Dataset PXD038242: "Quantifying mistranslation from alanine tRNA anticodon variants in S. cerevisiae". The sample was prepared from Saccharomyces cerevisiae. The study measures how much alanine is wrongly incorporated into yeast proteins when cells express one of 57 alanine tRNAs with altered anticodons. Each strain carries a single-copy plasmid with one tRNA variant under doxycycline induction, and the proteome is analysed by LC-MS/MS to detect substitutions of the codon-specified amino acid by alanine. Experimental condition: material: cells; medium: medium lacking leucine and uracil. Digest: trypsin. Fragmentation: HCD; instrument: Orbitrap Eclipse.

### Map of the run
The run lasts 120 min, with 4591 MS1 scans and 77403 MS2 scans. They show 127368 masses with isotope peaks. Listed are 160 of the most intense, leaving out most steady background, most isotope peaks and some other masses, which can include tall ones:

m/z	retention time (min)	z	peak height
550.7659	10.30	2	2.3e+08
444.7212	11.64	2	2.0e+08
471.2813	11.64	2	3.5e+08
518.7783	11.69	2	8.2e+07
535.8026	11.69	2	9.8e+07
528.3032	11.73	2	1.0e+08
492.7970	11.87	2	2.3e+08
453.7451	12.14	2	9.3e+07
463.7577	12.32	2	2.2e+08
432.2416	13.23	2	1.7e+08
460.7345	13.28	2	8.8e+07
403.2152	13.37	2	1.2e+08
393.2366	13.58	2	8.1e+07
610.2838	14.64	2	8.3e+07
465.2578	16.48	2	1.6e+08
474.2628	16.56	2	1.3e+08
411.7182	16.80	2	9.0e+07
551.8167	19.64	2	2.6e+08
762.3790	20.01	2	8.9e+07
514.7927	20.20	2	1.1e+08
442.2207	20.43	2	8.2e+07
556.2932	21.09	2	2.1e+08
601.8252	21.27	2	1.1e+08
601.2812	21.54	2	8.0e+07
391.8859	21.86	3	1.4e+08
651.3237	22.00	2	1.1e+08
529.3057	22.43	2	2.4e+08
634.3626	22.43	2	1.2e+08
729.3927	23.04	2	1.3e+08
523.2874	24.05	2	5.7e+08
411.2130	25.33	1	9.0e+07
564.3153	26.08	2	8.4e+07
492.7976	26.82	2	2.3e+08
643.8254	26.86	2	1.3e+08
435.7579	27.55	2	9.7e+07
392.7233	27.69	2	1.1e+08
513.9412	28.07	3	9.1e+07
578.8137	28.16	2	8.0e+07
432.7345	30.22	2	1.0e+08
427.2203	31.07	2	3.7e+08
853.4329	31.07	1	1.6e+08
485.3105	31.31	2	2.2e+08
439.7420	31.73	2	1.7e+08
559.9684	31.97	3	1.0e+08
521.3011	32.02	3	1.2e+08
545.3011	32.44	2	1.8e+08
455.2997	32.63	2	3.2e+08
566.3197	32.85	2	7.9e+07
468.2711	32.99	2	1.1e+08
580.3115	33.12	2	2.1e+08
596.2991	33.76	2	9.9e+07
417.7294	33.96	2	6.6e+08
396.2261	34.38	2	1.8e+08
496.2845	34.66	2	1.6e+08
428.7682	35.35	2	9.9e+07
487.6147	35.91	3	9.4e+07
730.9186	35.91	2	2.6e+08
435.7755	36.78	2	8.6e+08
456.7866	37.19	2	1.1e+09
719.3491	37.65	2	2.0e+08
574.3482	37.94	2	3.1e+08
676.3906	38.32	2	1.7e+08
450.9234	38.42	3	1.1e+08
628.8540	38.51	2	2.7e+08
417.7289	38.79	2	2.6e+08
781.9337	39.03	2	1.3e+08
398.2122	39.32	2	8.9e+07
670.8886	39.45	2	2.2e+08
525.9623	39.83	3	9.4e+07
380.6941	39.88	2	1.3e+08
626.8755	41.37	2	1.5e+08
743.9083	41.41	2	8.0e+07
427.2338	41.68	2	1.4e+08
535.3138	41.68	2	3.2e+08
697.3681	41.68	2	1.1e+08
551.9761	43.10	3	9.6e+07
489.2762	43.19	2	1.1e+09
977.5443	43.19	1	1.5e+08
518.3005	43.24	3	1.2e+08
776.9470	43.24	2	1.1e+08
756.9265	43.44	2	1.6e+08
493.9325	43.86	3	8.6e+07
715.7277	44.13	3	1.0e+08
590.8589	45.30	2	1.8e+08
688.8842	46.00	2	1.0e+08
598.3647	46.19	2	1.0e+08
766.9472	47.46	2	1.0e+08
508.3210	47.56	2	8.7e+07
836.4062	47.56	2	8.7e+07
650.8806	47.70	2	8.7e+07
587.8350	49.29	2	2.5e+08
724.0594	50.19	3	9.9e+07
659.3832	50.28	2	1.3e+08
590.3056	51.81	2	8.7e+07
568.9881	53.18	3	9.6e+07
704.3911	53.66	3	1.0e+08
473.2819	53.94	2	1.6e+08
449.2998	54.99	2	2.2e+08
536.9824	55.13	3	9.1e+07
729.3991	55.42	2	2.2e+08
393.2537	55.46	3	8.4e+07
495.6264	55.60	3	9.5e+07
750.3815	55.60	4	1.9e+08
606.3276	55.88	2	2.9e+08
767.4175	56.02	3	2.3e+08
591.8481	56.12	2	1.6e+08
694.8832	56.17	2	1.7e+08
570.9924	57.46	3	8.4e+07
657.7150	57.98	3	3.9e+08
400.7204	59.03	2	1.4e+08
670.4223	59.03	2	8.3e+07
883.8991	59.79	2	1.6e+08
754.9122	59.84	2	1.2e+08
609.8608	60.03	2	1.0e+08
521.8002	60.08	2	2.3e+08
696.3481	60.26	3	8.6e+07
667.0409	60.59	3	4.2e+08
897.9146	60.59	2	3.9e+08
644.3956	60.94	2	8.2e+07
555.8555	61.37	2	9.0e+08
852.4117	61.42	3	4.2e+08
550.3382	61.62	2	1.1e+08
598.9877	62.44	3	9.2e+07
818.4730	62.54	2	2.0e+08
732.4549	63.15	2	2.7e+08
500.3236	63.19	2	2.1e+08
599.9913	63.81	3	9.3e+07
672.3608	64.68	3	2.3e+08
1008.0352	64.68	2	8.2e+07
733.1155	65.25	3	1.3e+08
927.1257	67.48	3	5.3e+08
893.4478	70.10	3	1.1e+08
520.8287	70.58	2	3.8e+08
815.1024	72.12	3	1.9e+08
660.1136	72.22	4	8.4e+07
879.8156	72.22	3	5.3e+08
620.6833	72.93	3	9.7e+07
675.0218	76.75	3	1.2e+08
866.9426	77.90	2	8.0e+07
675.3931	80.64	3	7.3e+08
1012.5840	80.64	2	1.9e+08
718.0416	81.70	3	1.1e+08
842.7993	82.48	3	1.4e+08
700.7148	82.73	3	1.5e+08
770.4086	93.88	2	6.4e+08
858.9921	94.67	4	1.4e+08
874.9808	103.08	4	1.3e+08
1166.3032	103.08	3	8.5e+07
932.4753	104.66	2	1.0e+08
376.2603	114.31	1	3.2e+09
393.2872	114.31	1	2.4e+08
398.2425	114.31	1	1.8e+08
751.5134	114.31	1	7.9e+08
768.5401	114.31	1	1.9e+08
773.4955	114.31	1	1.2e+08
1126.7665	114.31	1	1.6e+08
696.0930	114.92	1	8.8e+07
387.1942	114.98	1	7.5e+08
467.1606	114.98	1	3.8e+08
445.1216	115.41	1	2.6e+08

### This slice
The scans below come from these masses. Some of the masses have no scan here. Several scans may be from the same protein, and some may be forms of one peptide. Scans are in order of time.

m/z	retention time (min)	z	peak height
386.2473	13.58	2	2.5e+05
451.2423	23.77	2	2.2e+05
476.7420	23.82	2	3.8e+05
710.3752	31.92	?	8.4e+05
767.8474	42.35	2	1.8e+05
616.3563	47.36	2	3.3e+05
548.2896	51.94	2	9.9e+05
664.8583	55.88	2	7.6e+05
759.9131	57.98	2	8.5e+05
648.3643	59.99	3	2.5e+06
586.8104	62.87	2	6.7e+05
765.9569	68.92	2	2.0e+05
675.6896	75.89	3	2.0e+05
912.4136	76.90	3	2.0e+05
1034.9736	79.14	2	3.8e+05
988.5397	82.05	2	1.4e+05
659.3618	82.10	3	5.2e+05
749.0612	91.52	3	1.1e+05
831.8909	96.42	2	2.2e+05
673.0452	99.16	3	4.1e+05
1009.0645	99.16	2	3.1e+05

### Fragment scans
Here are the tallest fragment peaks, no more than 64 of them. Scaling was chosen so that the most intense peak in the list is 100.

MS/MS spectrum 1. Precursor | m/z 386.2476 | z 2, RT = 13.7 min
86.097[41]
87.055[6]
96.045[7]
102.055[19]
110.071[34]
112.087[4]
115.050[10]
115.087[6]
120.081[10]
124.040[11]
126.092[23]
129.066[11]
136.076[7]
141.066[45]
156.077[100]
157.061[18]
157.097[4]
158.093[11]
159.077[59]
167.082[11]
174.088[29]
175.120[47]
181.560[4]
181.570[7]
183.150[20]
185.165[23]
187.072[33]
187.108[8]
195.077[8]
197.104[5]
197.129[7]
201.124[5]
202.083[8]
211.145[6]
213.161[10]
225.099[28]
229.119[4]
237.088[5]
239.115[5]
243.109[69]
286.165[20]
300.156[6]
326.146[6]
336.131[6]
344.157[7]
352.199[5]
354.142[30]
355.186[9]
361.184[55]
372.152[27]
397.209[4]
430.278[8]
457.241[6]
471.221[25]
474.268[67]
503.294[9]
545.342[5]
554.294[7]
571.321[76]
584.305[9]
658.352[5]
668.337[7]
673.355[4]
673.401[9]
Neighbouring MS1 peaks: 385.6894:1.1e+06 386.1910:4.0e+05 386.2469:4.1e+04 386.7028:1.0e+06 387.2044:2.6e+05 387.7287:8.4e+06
Peak annotations: none
Sequence: no reliable match

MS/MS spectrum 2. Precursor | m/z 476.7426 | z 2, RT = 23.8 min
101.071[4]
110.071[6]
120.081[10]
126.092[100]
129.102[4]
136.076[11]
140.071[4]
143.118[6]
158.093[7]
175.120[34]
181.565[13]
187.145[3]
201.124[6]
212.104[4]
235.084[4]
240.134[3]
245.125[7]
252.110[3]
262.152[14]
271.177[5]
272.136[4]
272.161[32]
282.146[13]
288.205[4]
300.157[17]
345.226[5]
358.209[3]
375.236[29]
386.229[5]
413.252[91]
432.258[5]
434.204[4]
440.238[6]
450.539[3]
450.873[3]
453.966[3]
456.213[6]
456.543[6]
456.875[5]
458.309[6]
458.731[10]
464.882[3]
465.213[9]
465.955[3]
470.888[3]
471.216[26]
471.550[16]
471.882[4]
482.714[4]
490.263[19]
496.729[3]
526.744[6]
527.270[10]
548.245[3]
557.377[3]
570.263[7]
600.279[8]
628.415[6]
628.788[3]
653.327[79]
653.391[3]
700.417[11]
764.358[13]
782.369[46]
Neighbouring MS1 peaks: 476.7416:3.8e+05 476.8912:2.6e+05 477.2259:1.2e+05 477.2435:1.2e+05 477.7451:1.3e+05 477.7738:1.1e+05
Peak annotations:
  175.120 y1
  262.152 y2
  375.236 y3
  490.263 y4
  653.327 y5
  782.369 y6
  300.157 b2
  158.093 y1-NH3
  245.125 y2-NH3
  358.209 y3-NH3
  764.358 y6-H2O
  282.146 b2-H2O
  143.118 a1
  272.161 a2
  201.124 int(LS)
  126.092 imm(K(ac)-NH3)
  136.076 imm(Y)
Sequence: K[Acetyl]EYDLSR
Probability: 98%
Source protein: DnaJ-like chaperone JEM1 (JEM1, P40358)

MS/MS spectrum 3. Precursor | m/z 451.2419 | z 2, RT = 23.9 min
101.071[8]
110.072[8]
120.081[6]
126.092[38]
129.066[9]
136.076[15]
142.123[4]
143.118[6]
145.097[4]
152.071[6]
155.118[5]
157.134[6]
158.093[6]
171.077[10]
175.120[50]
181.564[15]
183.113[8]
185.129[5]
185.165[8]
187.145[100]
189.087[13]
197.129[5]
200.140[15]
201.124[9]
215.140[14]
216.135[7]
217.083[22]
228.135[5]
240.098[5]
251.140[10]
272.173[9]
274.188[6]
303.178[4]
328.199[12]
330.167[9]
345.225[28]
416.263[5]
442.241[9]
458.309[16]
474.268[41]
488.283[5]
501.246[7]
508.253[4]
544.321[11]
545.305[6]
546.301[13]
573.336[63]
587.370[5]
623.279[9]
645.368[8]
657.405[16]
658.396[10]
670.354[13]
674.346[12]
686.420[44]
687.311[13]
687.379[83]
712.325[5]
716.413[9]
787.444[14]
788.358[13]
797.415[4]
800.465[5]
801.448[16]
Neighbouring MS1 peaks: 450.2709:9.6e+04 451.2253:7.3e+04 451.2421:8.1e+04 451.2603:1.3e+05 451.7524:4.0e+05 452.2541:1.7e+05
Peak annotations:
  175.120 y1
  303.178 y2
  545.305 y4
  674.346 y5
  228.135 b2
  158.093 y1-NH3
  200.140 a2
  442.241 parent-H2O 2+
  101.071 imm(Q)
Sequence: NLELEQR
Probability: 90%
Source protein: Uncharacterized protein YKL023W (YKL023W, P36103)

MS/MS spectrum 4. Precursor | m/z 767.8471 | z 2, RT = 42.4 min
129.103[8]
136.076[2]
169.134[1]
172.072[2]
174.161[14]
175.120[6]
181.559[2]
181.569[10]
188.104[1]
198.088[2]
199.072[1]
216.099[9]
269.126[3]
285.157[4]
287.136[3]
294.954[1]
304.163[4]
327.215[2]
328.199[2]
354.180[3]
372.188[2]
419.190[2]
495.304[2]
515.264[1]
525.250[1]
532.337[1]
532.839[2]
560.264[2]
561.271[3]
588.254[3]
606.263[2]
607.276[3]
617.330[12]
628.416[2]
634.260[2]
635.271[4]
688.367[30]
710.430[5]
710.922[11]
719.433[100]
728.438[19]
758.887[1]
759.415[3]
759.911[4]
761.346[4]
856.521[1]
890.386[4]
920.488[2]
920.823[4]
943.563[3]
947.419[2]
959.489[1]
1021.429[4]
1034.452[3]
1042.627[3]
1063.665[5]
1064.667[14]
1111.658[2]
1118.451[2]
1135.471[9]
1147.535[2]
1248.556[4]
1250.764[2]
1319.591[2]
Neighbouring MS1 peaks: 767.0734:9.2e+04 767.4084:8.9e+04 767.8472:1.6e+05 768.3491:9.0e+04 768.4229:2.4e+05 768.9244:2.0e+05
Peak annotations:
  175.120 y1
  304.163 y2
  419.190 y3
  761.346 y6
  890.386 y7
  1021.429 y8
  1135.471 y9
  1248.556 y10
  1319.591 y11
  216.099 b2
  287.136 b3
  1118.451 y9-NH3
  198.088 b2-H2O
  199.072 b2-NH3
  269.126 b3-H2O
  188.104 a2
Sequence: NTALNMENLDDER
Probability: 99%
Source protein: Guanine nucleotide-binding protein subunit beta 1 (GPB1, Q08886)

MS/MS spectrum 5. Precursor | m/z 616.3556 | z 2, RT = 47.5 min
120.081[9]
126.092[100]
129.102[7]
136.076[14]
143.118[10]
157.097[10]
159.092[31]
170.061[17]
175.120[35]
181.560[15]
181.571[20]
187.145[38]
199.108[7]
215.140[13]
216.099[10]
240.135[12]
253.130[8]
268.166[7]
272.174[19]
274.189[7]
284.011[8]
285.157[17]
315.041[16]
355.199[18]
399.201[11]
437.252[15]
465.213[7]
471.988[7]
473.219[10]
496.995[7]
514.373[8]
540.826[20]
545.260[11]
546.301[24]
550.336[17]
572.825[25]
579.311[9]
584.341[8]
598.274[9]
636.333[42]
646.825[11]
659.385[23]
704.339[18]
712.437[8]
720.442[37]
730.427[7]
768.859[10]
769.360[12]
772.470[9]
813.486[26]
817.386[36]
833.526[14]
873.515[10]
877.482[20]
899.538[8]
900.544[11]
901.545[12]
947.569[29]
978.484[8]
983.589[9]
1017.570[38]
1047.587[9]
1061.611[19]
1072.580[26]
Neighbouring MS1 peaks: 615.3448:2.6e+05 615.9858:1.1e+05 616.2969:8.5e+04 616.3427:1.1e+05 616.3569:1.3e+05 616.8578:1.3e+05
Peak annotations:
  175.120 y1
  546.301 y5
  659.385 y6
  772.470 y7
  873.515 y8
  1017.570 y10
  215.140 b2
  187.145 a2
  126.092 imm(K(ac)-NH3)
  143.118 imm(K(ac))
Sequence: TLGSTILGK[Acetyl]SGR
Probability: 85%
Close rivals: other - 15%
Source protein: Lipid droplet phospholipase 1 (LPL1, Q08448)

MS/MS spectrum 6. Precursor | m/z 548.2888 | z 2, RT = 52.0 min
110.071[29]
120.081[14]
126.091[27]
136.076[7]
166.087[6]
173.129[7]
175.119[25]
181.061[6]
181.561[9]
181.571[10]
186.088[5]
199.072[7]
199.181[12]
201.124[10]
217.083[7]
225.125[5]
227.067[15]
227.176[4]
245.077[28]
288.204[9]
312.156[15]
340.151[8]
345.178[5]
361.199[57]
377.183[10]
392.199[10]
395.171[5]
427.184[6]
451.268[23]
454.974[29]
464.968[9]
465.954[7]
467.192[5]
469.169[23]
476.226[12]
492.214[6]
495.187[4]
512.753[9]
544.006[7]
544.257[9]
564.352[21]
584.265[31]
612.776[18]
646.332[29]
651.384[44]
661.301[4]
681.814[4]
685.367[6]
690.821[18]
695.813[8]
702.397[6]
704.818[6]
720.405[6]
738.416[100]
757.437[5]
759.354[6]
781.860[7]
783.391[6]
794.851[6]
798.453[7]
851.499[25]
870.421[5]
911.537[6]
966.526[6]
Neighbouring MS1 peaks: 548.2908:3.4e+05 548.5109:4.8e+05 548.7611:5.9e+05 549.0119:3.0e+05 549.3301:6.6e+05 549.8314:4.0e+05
Peak annotations:
  175.119 y1
  288.204 y2
  451.268 y3
  564.352 y4
  651.384 y5
  738.416 y6
  851.499 y7
  966.526 y8
  245.077 b2
  720.405 y6-H2O
  361.199 y6-NH3 2+
  227.067 b2-H2O
  340.151 b3-H2O
  427.184 b4-H2O
  217.083 a2
  173.129 int(IS-CO)
  201.124 int(IS)
  136.076 imm(Y)
Sequence: EDISSLYLR
Probability: 99%
Source protein: Guanine nucleotide-binding protein subunit beta 1 (GPB1, Q08886)

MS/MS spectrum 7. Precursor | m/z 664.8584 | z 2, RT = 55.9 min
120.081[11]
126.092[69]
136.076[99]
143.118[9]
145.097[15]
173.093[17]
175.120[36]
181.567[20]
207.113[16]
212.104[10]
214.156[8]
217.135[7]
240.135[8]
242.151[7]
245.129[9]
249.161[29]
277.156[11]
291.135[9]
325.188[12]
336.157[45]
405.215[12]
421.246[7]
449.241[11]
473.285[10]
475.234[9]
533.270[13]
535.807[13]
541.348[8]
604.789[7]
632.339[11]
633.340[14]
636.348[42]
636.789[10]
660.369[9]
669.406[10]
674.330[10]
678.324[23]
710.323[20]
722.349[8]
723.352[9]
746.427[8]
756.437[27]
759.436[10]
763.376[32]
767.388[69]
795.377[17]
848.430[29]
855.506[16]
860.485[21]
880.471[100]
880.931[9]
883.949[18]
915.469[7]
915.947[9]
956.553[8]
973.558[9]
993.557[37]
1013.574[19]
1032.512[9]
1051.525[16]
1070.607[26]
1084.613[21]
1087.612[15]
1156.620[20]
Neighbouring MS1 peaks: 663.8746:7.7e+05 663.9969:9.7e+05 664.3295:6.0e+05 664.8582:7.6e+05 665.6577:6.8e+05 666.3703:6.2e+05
Peak annotations:
  175.120 y1
  473.285 y3
  636.348 y4
  767.388 y5
  880.471 y6
  993.557 y7
  1156.620 y8
  173.093 b2
  336.157 b3
  449.241 b4
  145.097 a2
  421.246 a4
  126.092 imm(K(ac)-NH3)
  136.076 imm(Y)
  143.118 imm(K(ac))
Sequence: TAYILMYQK[Acetyl]R
Probability: 99%
Source protein: Ubiquitin carboxyl-terminal hydrolase 3 (UBP3, Q01477)

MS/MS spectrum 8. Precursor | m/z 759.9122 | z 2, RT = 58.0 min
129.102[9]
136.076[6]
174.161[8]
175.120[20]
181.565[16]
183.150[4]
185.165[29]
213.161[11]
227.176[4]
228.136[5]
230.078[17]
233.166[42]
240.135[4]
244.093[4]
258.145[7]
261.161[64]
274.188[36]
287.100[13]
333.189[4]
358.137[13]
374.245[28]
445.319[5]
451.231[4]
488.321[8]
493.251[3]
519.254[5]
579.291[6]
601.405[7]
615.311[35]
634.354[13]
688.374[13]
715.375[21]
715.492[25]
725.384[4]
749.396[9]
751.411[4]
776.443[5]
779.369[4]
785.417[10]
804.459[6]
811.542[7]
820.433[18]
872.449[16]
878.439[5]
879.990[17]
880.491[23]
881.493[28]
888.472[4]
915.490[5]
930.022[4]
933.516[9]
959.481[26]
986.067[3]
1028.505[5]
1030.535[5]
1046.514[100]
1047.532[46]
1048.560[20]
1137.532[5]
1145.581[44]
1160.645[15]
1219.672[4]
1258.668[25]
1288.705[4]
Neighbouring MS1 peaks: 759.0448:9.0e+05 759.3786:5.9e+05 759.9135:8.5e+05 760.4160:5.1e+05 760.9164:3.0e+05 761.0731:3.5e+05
Peak annotations:
  175.120 y1
  274.188 y2
  615.311 y5
  785.417 y6
  872.449 y7
  959.481 y8
  1046.514 y9
  1145.581 y10
  1258.668 y11
  261.161 b2
  374.245 b3
  1028.505 y9-H2O
  233.166 a2
  185.165 int(LV-CO)
  213.161 int(LV)
  227.176 int(LL)
  240.135 int(SK[Acetyl]-H2O)
  258.145 int(SK[Acetyl])
Sequence: FLLVSSSK[Acetyl]PEDVR
Probability: 99%
Source protein: Guanine nucleotide-binding protein subunit beta 1 (GPB1, Q08886)

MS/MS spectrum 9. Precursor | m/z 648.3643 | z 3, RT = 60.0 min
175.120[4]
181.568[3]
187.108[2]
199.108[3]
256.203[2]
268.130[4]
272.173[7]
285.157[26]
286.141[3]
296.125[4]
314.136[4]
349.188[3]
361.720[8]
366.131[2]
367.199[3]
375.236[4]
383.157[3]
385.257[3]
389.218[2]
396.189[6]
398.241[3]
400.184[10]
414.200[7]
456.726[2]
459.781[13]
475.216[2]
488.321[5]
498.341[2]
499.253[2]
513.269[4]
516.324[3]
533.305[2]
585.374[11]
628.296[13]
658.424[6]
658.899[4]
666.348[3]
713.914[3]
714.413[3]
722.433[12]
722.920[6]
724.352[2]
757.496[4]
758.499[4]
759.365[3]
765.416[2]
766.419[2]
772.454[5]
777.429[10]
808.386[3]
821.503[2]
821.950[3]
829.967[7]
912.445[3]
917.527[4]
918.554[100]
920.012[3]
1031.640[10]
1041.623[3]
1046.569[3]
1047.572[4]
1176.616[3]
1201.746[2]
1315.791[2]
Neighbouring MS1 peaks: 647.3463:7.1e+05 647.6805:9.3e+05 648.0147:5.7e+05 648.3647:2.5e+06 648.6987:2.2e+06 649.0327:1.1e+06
Peak annotations:
  175.120 y1
  272.173 y2
  385.257 y3
  498.341 y4
  585.374 y5
  722.433 y6
  361.720 y6 2+
  821.503 y7
  918.554 y8
  459.781 y8 2+
  1031.640 y9
  516.324 y9 2+
  1201.746 y10
  1315.791 y11
  722.920 y12 2+
  772.454 y13 2+
  829.967 y14 2+
  285.157 b2
  400.184 b3
  499.253 b4
  628.296 b5
  912.445 b7
  456.726 b7 2+
  513.269 b8 2+
  713.914 y12-H2O 2+
  714.413 y12-NH3 2+
  268.130 b2-NH3
  383.157 b3-NH3
  286.141 int(K[Acetyl]D)
  396.189 int(ENK[Acetyl]-H2O)
  398.241 int(NK[Acetyl]I)
  414.200 int(ENK[Acetyl])
Sequence: NK[Acetyl]DVENK[Acetyl]IPVHSIIPR
Probability: 80%
Close rivals: other - 20%
Source protein: Ubiquitin carboxyl-terminal hydrolase 3 (UBP3, Q01477), if the peptide is right

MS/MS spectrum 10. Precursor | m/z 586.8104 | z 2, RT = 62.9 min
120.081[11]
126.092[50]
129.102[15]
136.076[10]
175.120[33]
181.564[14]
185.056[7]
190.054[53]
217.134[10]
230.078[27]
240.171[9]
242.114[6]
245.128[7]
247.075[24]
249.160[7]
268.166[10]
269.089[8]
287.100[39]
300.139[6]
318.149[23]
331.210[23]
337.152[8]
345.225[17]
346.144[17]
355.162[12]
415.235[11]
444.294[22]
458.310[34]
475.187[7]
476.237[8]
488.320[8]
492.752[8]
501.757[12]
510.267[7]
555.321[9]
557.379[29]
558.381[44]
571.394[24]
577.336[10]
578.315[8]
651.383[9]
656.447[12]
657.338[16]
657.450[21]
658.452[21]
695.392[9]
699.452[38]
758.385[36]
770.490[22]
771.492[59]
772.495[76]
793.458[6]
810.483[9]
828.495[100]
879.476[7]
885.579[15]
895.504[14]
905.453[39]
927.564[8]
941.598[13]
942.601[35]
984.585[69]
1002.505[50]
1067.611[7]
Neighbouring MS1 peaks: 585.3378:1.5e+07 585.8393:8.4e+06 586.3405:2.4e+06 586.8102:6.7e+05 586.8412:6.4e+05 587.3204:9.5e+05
Peak annotations:
  175.120 y1
  510.267 y4
  657.338 y5
  758.385 y6
  905.453 y7
  1002.505 y8
  501.757 y8 2+
  268.166 b2
  415.235 b3
  492.752 y8-H2O 2+
  240.171 a2
  120.081 imm(F)
  126.092 imm(K(ac)-NH3)
Sequence: K[Acetyl]PFTFTSFR
Probability: 99%
Source protein: Guanine nucleotide-binding protein subunit beta 1 (GPB1, Q08886)

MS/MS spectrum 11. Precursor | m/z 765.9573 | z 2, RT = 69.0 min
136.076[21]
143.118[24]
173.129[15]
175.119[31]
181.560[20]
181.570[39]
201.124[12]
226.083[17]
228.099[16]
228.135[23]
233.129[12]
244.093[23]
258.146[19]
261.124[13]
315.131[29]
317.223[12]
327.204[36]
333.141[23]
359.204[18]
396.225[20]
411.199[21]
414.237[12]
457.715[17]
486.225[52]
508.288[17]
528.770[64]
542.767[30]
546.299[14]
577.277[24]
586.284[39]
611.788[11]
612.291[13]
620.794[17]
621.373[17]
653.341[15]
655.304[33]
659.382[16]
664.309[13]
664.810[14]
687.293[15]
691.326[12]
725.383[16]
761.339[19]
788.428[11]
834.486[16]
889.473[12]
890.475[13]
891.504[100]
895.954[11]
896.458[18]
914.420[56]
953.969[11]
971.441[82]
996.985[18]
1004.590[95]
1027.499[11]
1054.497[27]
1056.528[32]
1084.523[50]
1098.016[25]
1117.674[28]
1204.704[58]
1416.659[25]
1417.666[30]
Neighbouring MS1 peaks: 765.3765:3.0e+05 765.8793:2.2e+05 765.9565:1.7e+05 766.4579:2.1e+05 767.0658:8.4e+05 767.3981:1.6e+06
Peak annotations:
  175.119 y1
  508.288 y3
  621.373 y4
  834.486 y6
  891.504 y7
  1004.590 y8
  1117.674 y9
  1204.704 y10
  327.204 b3
  414.237 b4
  396.225 b4-H2O
  136.076 imm(Y)
  143.118 imm(K(ac))
Sequence: VGK[Acetyl]SILGNVIK[Acetyl]YR
Probability: 90%
Source protein: Poly(A) RNA polymerase protein 1 (TRF5, P48561)

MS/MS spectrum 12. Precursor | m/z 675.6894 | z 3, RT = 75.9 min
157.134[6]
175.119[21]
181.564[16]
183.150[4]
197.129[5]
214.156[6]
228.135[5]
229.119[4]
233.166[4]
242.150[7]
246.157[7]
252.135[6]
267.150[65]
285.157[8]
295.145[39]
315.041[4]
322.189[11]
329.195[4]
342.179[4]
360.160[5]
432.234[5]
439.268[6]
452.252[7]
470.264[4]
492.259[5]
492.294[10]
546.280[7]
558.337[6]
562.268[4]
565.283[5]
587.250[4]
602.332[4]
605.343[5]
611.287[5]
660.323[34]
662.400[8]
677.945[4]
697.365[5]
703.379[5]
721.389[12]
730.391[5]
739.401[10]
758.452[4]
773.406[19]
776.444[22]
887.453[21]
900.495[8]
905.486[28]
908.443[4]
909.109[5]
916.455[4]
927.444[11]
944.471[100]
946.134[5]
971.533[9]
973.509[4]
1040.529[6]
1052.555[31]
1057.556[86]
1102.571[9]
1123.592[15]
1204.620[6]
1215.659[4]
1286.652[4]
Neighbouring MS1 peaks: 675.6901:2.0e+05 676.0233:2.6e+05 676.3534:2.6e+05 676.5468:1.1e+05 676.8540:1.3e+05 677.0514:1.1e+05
Peak annotations:
  175.119 y1
  322.189 y2
  492.294 y3
  662.400 y4
  776.444 y5
  905.486 y6
  1052.555 y7
  1123.592 y8
  1286.652 y9
  242.150 b2
  470.264 b4
  739.401 b7
  973.509 b9
  452.252 b4-H2O
  721.389 b7-H2O
  214.156 a2
  602.332 int(NK[Acetyl]K[Acetyl]F)
Sequence: QILDPATYAFENK[Acetyl]K[Acetyl]FR
Probability: 90%
Source protein: DnaJ-like chaperone JEM1 (JEM1, P40358)

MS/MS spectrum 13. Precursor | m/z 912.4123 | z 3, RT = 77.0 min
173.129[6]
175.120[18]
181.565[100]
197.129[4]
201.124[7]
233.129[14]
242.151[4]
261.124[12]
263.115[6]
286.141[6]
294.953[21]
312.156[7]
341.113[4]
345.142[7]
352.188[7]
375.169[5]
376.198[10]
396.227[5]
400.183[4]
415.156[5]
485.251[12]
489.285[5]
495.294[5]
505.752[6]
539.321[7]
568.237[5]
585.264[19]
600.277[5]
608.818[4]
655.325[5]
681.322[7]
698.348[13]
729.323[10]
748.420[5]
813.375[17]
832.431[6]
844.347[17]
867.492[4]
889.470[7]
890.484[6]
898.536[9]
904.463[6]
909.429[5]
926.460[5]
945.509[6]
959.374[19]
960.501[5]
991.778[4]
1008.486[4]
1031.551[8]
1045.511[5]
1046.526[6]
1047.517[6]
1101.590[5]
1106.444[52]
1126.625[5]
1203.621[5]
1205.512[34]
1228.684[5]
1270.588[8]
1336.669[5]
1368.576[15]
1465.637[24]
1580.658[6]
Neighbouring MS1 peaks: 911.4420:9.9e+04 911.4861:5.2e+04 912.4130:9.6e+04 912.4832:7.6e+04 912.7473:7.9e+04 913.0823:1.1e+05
Peak annotations:
  175.120 y1
  485.251 y3
  600.277 y4
  729.323 y5
  844.347 y6
  959.374 y7
  1106.444 y8
  1205.512 y9
  1368.576 y10
  1465.637 y11
  286.141 b2
  400.183 b3
  585.264 b5
  698.348 b6
  813.375 b7
  926.460 b8
  1270.588 b11
  568.237 b5-NH3
  681.322 b6-NH3
  909.429 b8-NH3
  233.129 int(PY-CO)
  261.124 int(PY)
  345.142 int(TEN)
  375.169 int(NPY)
  415.156 int(DNNA)
Sequence: K[Acetyl]DNNAIDITENPYVFDDEDFYR
Probability: 85%
Close rivals: [Acetyl]-KDNNAIDITENPYVFDDEDFYR - 10%
The doubt is over which residue is modified.
Source protein: Protein BFR2 (BFR2, Q06631)

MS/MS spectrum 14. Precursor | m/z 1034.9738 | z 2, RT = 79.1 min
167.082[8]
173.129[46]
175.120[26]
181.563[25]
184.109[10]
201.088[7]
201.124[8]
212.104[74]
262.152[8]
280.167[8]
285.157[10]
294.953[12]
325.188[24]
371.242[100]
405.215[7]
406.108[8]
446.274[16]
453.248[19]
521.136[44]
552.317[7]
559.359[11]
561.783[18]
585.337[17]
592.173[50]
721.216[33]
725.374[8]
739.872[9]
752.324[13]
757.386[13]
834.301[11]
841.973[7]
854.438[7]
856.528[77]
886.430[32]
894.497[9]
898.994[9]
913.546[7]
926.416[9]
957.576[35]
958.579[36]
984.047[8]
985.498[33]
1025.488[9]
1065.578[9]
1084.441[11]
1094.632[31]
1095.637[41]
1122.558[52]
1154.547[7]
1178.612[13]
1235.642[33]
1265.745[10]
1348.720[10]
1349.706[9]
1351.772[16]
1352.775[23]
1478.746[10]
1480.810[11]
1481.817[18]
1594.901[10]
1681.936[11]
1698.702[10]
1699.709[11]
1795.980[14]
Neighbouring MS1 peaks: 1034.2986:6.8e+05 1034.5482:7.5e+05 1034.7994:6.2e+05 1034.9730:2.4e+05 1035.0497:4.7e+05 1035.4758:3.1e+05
Peak annotations:
  175.120 y1
  371.242 y3
  585.337 y5
  757.386 y7
  886.430 y8
  985.498 y9
  1122.558 y10
  561.783 y10 2+
  1235.642 y11
  1348.720 y12
  406.108 b3
  521.136 b4
  592.173 b5
  721.216 b6
  834.301 b7
  1084.441 b9
  1698.702 b15
  1699.709 b15 isotope
Sequence: C[Pyro-carbamidomethyl]FDDAEIIHVEGDVDPVR
Probability: 70%
Close rivals: other - 30%
Source protein: Obg-like ATPase 1 (OLA1, P38219), if the peptide is right

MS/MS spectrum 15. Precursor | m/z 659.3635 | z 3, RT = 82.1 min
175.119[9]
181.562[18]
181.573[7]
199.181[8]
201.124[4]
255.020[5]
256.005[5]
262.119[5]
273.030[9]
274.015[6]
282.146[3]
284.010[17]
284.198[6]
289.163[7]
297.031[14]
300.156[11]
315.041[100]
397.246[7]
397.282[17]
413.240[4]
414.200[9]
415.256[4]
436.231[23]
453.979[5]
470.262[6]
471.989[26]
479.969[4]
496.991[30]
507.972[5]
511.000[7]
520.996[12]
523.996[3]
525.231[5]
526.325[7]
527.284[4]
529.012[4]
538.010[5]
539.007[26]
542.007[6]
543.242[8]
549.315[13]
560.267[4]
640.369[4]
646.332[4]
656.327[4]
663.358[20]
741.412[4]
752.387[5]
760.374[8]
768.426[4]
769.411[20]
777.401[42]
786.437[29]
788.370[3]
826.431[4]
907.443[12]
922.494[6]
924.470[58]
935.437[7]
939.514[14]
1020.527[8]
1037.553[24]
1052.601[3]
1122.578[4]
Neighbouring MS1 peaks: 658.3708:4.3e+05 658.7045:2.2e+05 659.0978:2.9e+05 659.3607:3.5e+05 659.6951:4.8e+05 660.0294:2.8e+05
Peak annotations:
  175.119 y1
  289.163 y2
  436.231 y3
  549.315 y4
  663.358 y5
  777.401 y6
  924.470 y7
  1037.553 y8
  397.282 b3
  526.325 b4
  640.369 b5
  769.411 b6
  939.514 b7
  470.262 b7 2+
  1052.601 b8
  646.332 y5-NH3
  760.374 y6-NH3
  907.443 y7-NH3
  1020.527 y8-NH3
  752.387 b6-NH3
  922.494 b7-NH3
  199.181 a2
  741.412 a6
  262.119 int(FN)
  282.146 int(K[Acetyl]E-H2O)
  284.198 int(LK[Acetyl])
  300.156 int(K[Acetyl]E)
  413.240 int(LK[Acetyl]E)
  414.200 int(K[Acetyl]EN)
  527.284 int(LK[Acetyl]EN)
  543.242 int(K[Acetyl]ENE)
Sequence: LLK[Acetyl]ENEK[Acetyl]LFNNLFNR
Probability: 80%
Close rivals: other - 20%
Source protein: Protein BFR2 (BFR2, Q06631), if the peptide is right

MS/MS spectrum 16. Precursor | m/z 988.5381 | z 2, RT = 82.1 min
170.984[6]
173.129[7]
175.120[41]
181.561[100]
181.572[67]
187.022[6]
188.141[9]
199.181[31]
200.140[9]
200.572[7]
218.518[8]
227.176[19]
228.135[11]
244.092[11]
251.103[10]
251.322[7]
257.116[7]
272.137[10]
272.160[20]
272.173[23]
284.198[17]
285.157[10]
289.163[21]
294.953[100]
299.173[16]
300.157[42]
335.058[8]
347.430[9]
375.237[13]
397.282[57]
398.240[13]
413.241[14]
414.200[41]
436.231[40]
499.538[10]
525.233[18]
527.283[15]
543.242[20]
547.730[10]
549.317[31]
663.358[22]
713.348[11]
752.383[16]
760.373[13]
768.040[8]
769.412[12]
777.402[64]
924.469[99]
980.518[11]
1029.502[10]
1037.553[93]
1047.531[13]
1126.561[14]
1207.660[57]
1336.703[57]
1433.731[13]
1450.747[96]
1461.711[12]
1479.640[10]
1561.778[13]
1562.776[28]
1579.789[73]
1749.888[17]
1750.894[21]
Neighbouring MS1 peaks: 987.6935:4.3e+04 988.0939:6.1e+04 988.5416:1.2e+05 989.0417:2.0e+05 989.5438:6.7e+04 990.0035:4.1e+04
Peak annotations:
  175.120 y1
  289.163 y2
  436.231 y3
  549.317 y4
  663.358 y5
  777.402 y6
  924.469 y7
  1037.553 y8
  1207.660 y9
  1336.703 y10
  1450.747 y11
  1579.789 y12
  1749.888 y13
  227.176 b2
  397.282 b3
  769.412 b6
  272.137 y2-NH3
  760.373 y6-NH3
  1433.731 y11-NH3
  1561.778 y12-H2O
  1562.776 y12-NH3
  752.383 b6-NH3
  199.181 a2
  200.140 int(NL-CO)
  228.135 int(NL)
  244.092 int(EN)
  272.160 int(K[Acetyl]E-CO)
  284.198 int(LK[Acetyl])
  300.157 int(K[Acetyl]E)
  413.241 int(LK[Acetyl]E)
  414.200 int(K[Acetyl]EN)
  527.283 int(LK[Acetyl]EN)
  543.242 int(K[Acetyl]ENE)
  1750.894 y13 isotope
Sequence: LLK[Acetyl]ENEK[Acetyl]LFNNLFNR
Probability: 90%
Source protein: Protein BFR2 (BFR2, Q06631)

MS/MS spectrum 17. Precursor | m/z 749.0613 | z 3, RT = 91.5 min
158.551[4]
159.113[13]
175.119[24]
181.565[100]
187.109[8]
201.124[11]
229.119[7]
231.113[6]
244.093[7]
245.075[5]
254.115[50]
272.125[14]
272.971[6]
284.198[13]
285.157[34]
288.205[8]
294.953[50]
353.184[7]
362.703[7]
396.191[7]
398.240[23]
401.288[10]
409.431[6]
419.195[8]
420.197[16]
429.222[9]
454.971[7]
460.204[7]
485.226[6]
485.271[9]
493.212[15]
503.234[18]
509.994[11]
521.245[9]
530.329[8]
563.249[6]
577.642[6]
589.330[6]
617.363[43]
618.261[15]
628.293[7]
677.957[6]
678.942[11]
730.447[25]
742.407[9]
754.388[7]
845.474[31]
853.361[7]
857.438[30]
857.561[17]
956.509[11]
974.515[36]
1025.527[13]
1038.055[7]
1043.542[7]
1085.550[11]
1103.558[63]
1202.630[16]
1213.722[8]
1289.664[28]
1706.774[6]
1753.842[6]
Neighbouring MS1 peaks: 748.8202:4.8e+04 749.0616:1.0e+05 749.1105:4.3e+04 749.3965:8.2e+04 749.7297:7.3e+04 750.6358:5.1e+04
Peak annotations:
  175.119 y1
  288.205 y2
  401.288 y3
  530.329 y4
  617.363 y5
  730.447 y6
  845.474 y7
  974.515 y8
  1103.558 y9
  1202.630 y10
  1289.664 y11
  285.157 b2
  398.240 b3
  485.271 b4
  742.407 b6
  857.438 b7
  429.222 b7 2+
  956.509 b8
  1043.542 b9
  1085.550 y9-H2O
  362.703 b6-H2O 2+
  1025.527 b9-H2O
  159.113 int(VS-CO)
  187.109 int(VS)
  201.124 int(IS)
  229.119 int(VE)
  245.075 int(ED)
  284.198 int(K[Acetyl]I)
  460.204 int(SSK[Acetyl]D)
Sequence: NK[Acetyl]ISSK[Acetyl]DVSVEEDISELLR
Probability: 85%
Close rivals: other - 15%
Source protein: DnaJ-like chaperone JEM1 (JEM1, P40358)

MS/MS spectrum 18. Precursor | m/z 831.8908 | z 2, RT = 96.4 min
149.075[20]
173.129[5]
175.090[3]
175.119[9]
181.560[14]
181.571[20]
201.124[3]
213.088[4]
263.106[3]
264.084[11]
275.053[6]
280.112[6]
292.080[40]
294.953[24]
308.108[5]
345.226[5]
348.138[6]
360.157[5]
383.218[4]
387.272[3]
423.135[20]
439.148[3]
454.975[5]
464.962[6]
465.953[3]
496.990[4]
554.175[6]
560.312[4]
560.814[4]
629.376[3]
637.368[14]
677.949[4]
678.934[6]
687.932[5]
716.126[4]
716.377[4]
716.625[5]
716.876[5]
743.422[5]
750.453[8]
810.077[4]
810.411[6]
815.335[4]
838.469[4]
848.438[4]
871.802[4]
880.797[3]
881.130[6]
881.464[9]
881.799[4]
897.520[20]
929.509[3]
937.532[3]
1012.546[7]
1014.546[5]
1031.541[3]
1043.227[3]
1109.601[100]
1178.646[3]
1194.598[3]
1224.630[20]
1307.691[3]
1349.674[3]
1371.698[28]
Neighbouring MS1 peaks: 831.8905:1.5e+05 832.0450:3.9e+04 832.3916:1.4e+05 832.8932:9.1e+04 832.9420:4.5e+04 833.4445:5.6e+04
Peak annotations:
  175.119 y1
  387.272 y3
  637.368 y5
  750.453 y6
  897.520 y7
  1012.546 y8
  1109.601 y9
  1224.630 y10
  1371.698 y11
  292.080 b2
  439.148 b3
  554.175 b4
  264.084 a2
  173.129 int(IS-CO)
  201.124 int(IS)
  213.088 int(DP)
  280.112 int(C[Carbamidomethyl]F-CO)
  308.108 int(C[Carbamidomethyl]F)
  360.157 int(FDP)
  423.135 int(C[Carbamidomethyl]FD)
Sequence: MC[Carbamidomethyl]FDPDFISYVLR
Probability: 99%
Source protein: Ubiquitin carboxyl-terminal hydrolase 3 (UBP3, Q01477)

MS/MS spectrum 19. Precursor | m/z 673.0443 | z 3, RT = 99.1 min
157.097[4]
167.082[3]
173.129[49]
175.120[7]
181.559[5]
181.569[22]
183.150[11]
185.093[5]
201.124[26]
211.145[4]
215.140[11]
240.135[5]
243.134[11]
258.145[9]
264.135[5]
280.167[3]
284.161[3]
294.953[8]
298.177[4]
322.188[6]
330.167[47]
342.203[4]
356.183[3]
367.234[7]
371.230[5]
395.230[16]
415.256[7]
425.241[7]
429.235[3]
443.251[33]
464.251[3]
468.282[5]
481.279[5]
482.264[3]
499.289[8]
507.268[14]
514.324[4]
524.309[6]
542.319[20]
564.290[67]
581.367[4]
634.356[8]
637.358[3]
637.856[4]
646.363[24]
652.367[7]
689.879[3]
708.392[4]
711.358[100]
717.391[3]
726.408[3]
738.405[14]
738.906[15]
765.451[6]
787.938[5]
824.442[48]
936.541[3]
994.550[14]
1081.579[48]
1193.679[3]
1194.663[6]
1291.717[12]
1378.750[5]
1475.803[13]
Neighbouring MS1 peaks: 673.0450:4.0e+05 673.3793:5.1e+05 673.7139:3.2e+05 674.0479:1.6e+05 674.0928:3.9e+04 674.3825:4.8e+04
Peak annotations:
  175.120 y1
  322.188 y2
  507.268 y4
  564.290 y5
  711.358 y6
  356.183 y6 2+
  824.442 y7
  994.550 y8
  1081.579 y9
  1194.663 y10
  1291.717 y11
  646.363 y11 2+
  1378.750 y12
  689.879 y12 2+
  1475.803 y13
  738.405 y13 2+
  787.938 y14 2+
  201.124 b2
  330.167 b3
  443.251 b4
  542.319 b5
  726.408 b7
  936.541 b9
  1193.679 b11
  637.358 y11-H2O 2+
  637.856 y11-NH3 2+
  425.241 b4-H2O
  524.309 b5-H2O
  708.392 b7-H2O
  173.129 a2
  415.256 a4
  514.324 a5
  157.097 int(PS-CO)
  167.082 int(PS-H2O)
  183.150 int(PI-CO)
  185.093 int(PS)
  211.145 int(PI)
  215.140 int(EI-CO)
  240.135 int(SK[Acetyl]-H2O)
  243.134 int(EI)
  258.145 int(SK[Acetyl])
  280.167 int(SPI-H2O)
  284.161 int(VPS)
  298.177 int(SPI)
  342.203 int(VEI)
  371.230 int(ISK[Acetyl])
  395.230 int(PSPI)
  468.282 int(PISK[Acetyl])
  482.264 int(PSPIS)
  581.367 int(PISK[Acetyl]L)
  652.367 int(PSPISK[Acetyl])
  738.906 y13 2+ isotope
Sequence: TVEIVPSPISK[Acetyl]LFGGQFR
Probability: 99%
Source protein: Ubiquitin carboxyl-terminal hydrolase 3 (UBP3, Q01477)

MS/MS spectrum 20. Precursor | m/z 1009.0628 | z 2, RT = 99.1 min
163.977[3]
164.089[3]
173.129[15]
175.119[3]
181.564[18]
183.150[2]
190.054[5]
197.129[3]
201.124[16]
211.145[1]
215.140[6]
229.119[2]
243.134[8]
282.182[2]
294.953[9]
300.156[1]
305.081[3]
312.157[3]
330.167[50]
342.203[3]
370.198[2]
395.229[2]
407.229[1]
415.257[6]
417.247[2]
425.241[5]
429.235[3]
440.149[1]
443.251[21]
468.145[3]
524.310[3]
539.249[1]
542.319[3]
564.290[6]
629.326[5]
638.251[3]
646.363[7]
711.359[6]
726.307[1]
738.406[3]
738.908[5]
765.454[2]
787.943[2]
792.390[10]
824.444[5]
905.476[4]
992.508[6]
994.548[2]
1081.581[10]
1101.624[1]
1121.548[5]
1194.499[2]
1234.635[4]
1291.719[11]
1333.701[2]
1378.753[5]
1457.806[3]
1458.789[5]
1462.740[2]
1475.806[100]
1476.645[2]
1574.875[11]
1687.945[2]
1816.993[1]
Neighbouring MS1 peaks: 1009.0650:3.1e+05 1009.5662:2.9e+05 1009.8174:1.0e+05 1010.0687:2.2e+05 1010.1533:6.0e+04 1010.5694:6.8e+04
The same neutral mass as scan 19, at another charge and at about the same time. Recurring here: scan 19's y8, y9, y11, y11 2+, y12, y13, y13 2+ and y14 2+.
Peak annotations:
  175.119 y1
  564.290 y5
  711.359 y6
  824.444 y7
  994.548 y8
  1081.581 y9
  1291.719 y11
  646.363 y11 2+
  1378.753 y12
  1475.806 y13
  738.406 y13 2+
  1574.875 y14
  787.943 y14 2+
  1687.945 y15
  1816.993 y16
  201.124 b2
  330.167 b3
  443.251 b4
  542.319 b5
  1457.806 y13-H2O
  1458.789 y13-NH3
  312.157 b3-H2O
  425.241 b4-H2O
  524.310 b5-H2O
  173.129 a2
  415.257 a4
  183.150 int(PI-CO)
  197.129 int(VP)
  211.145 int(PI)
  215.140 int(EI-CO)
  229.119 int(VE)
  243.134 int(EI)
  342.203 int(VEI)
  395.229 int(PSPI)
  738.908 y13 2+ isotope
Sequence: TVEIVPSPISK[Acetyl]LFGGQFR
Probability: 99%
Source protein: Ubiquitin carboxyl-terminal hydrolase 3 (UBP3, Q01477)

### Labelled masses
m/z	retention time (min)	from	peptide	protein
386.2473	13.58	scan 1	unlabelled	-
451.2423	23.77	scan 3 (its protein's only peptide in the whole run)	NLELEQR	YKL023W (rests on one peptide)
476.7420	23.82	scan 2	K[Acetyl]EYDLSR	JEM1
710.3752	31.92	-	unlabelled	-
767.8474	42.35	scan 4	NTALNMENLDDER	GPB1
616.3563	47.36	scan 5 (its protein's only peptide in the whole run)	TLGSTILGK[Acetyl]SGR	LPL1 (rests on one peptide)
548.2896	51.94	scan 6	EDISSLYLR	GPB1
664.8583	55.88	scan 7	TAYILMYQK[Acetyl]R	UBP3
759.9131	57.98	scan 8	FLLVSSSK[Acetyl]PEDVR	GPB1
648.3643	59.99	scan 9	NK[Acetyl]DVENK[Acetyl]IPVHSIIPR (uncertain)	UBP3, if the peptide is right
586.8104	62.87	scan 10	K[Acetyl]PFTFTSFR	GPB1
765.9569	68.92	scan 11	VGK[Acetyl]SILGNVIK[Acetyl]YR	TRF5
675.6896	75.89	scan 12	QILDPATYAFENK[Acetyl]K[Acetyl]FR	JEM1
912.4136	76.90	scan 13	K[Acetyl]DNNAIDITENPYVFDDEDFYR (site uncertain)	BFR2
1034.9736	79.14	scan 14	C[Pyro-carbamidomethyl]FDDAEIIHVEGDVDPVR (uncertain)	OLA1, if the peptide is right
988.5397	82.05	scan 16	LLK[Acetyl]ENEK[Acetyl]LFNNLFNR	BFR2
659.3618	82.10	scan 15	LLK[Acetyl]ENEK[Acetyl]LFNNLFNR (uncertain)	BFR2, if the peptide is right
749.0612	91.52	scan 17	NK[Acetyl]ISSK[Acetyl]DVSVEEDISELLR	JEM1
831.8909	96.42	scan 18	MC[Carbamidomethyl]FDPDFISYVLR	UBP3
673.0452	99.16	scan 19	TVEIVPSPISK[Acetyl]LFGGQFR	UBP3
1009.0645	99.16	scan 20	TVEIVPSPISK[Acetyl]LFGGQFR	UBP3

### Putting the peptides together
- Scans 2, 12 and 17: 3 peptides of DnaJ-like chaperone JEM1 (JEM1, P40358). These scans cover residues 153-171, 278-293 and 602-608 of its 645 residues.
- Scans 4, 6, 8 and 10: 4 peptides of Guanine nucleotide-binding protein subunit beta 1 (GPB1, Q08886). These scans cover residues 80-88, 136-148, 225-237 and 874-882 of its 897 residues.
- Scans 7, 18, 19 and 20: 3 peptides of Ubiquitin carboxyl-terminal hydrolase 3 (UBP3, Q01477). These scans cover residues 432-444, 689-706 and 902-911 of its 912 residues. Scan 9 may belong here too.
- Scans 13 and 16: 2 peptides of Protein BFR2 (BFR2, Q06631). These scans cover residues 227-241 and 394-415 of its 534 residues. Scan 15 may belong here too.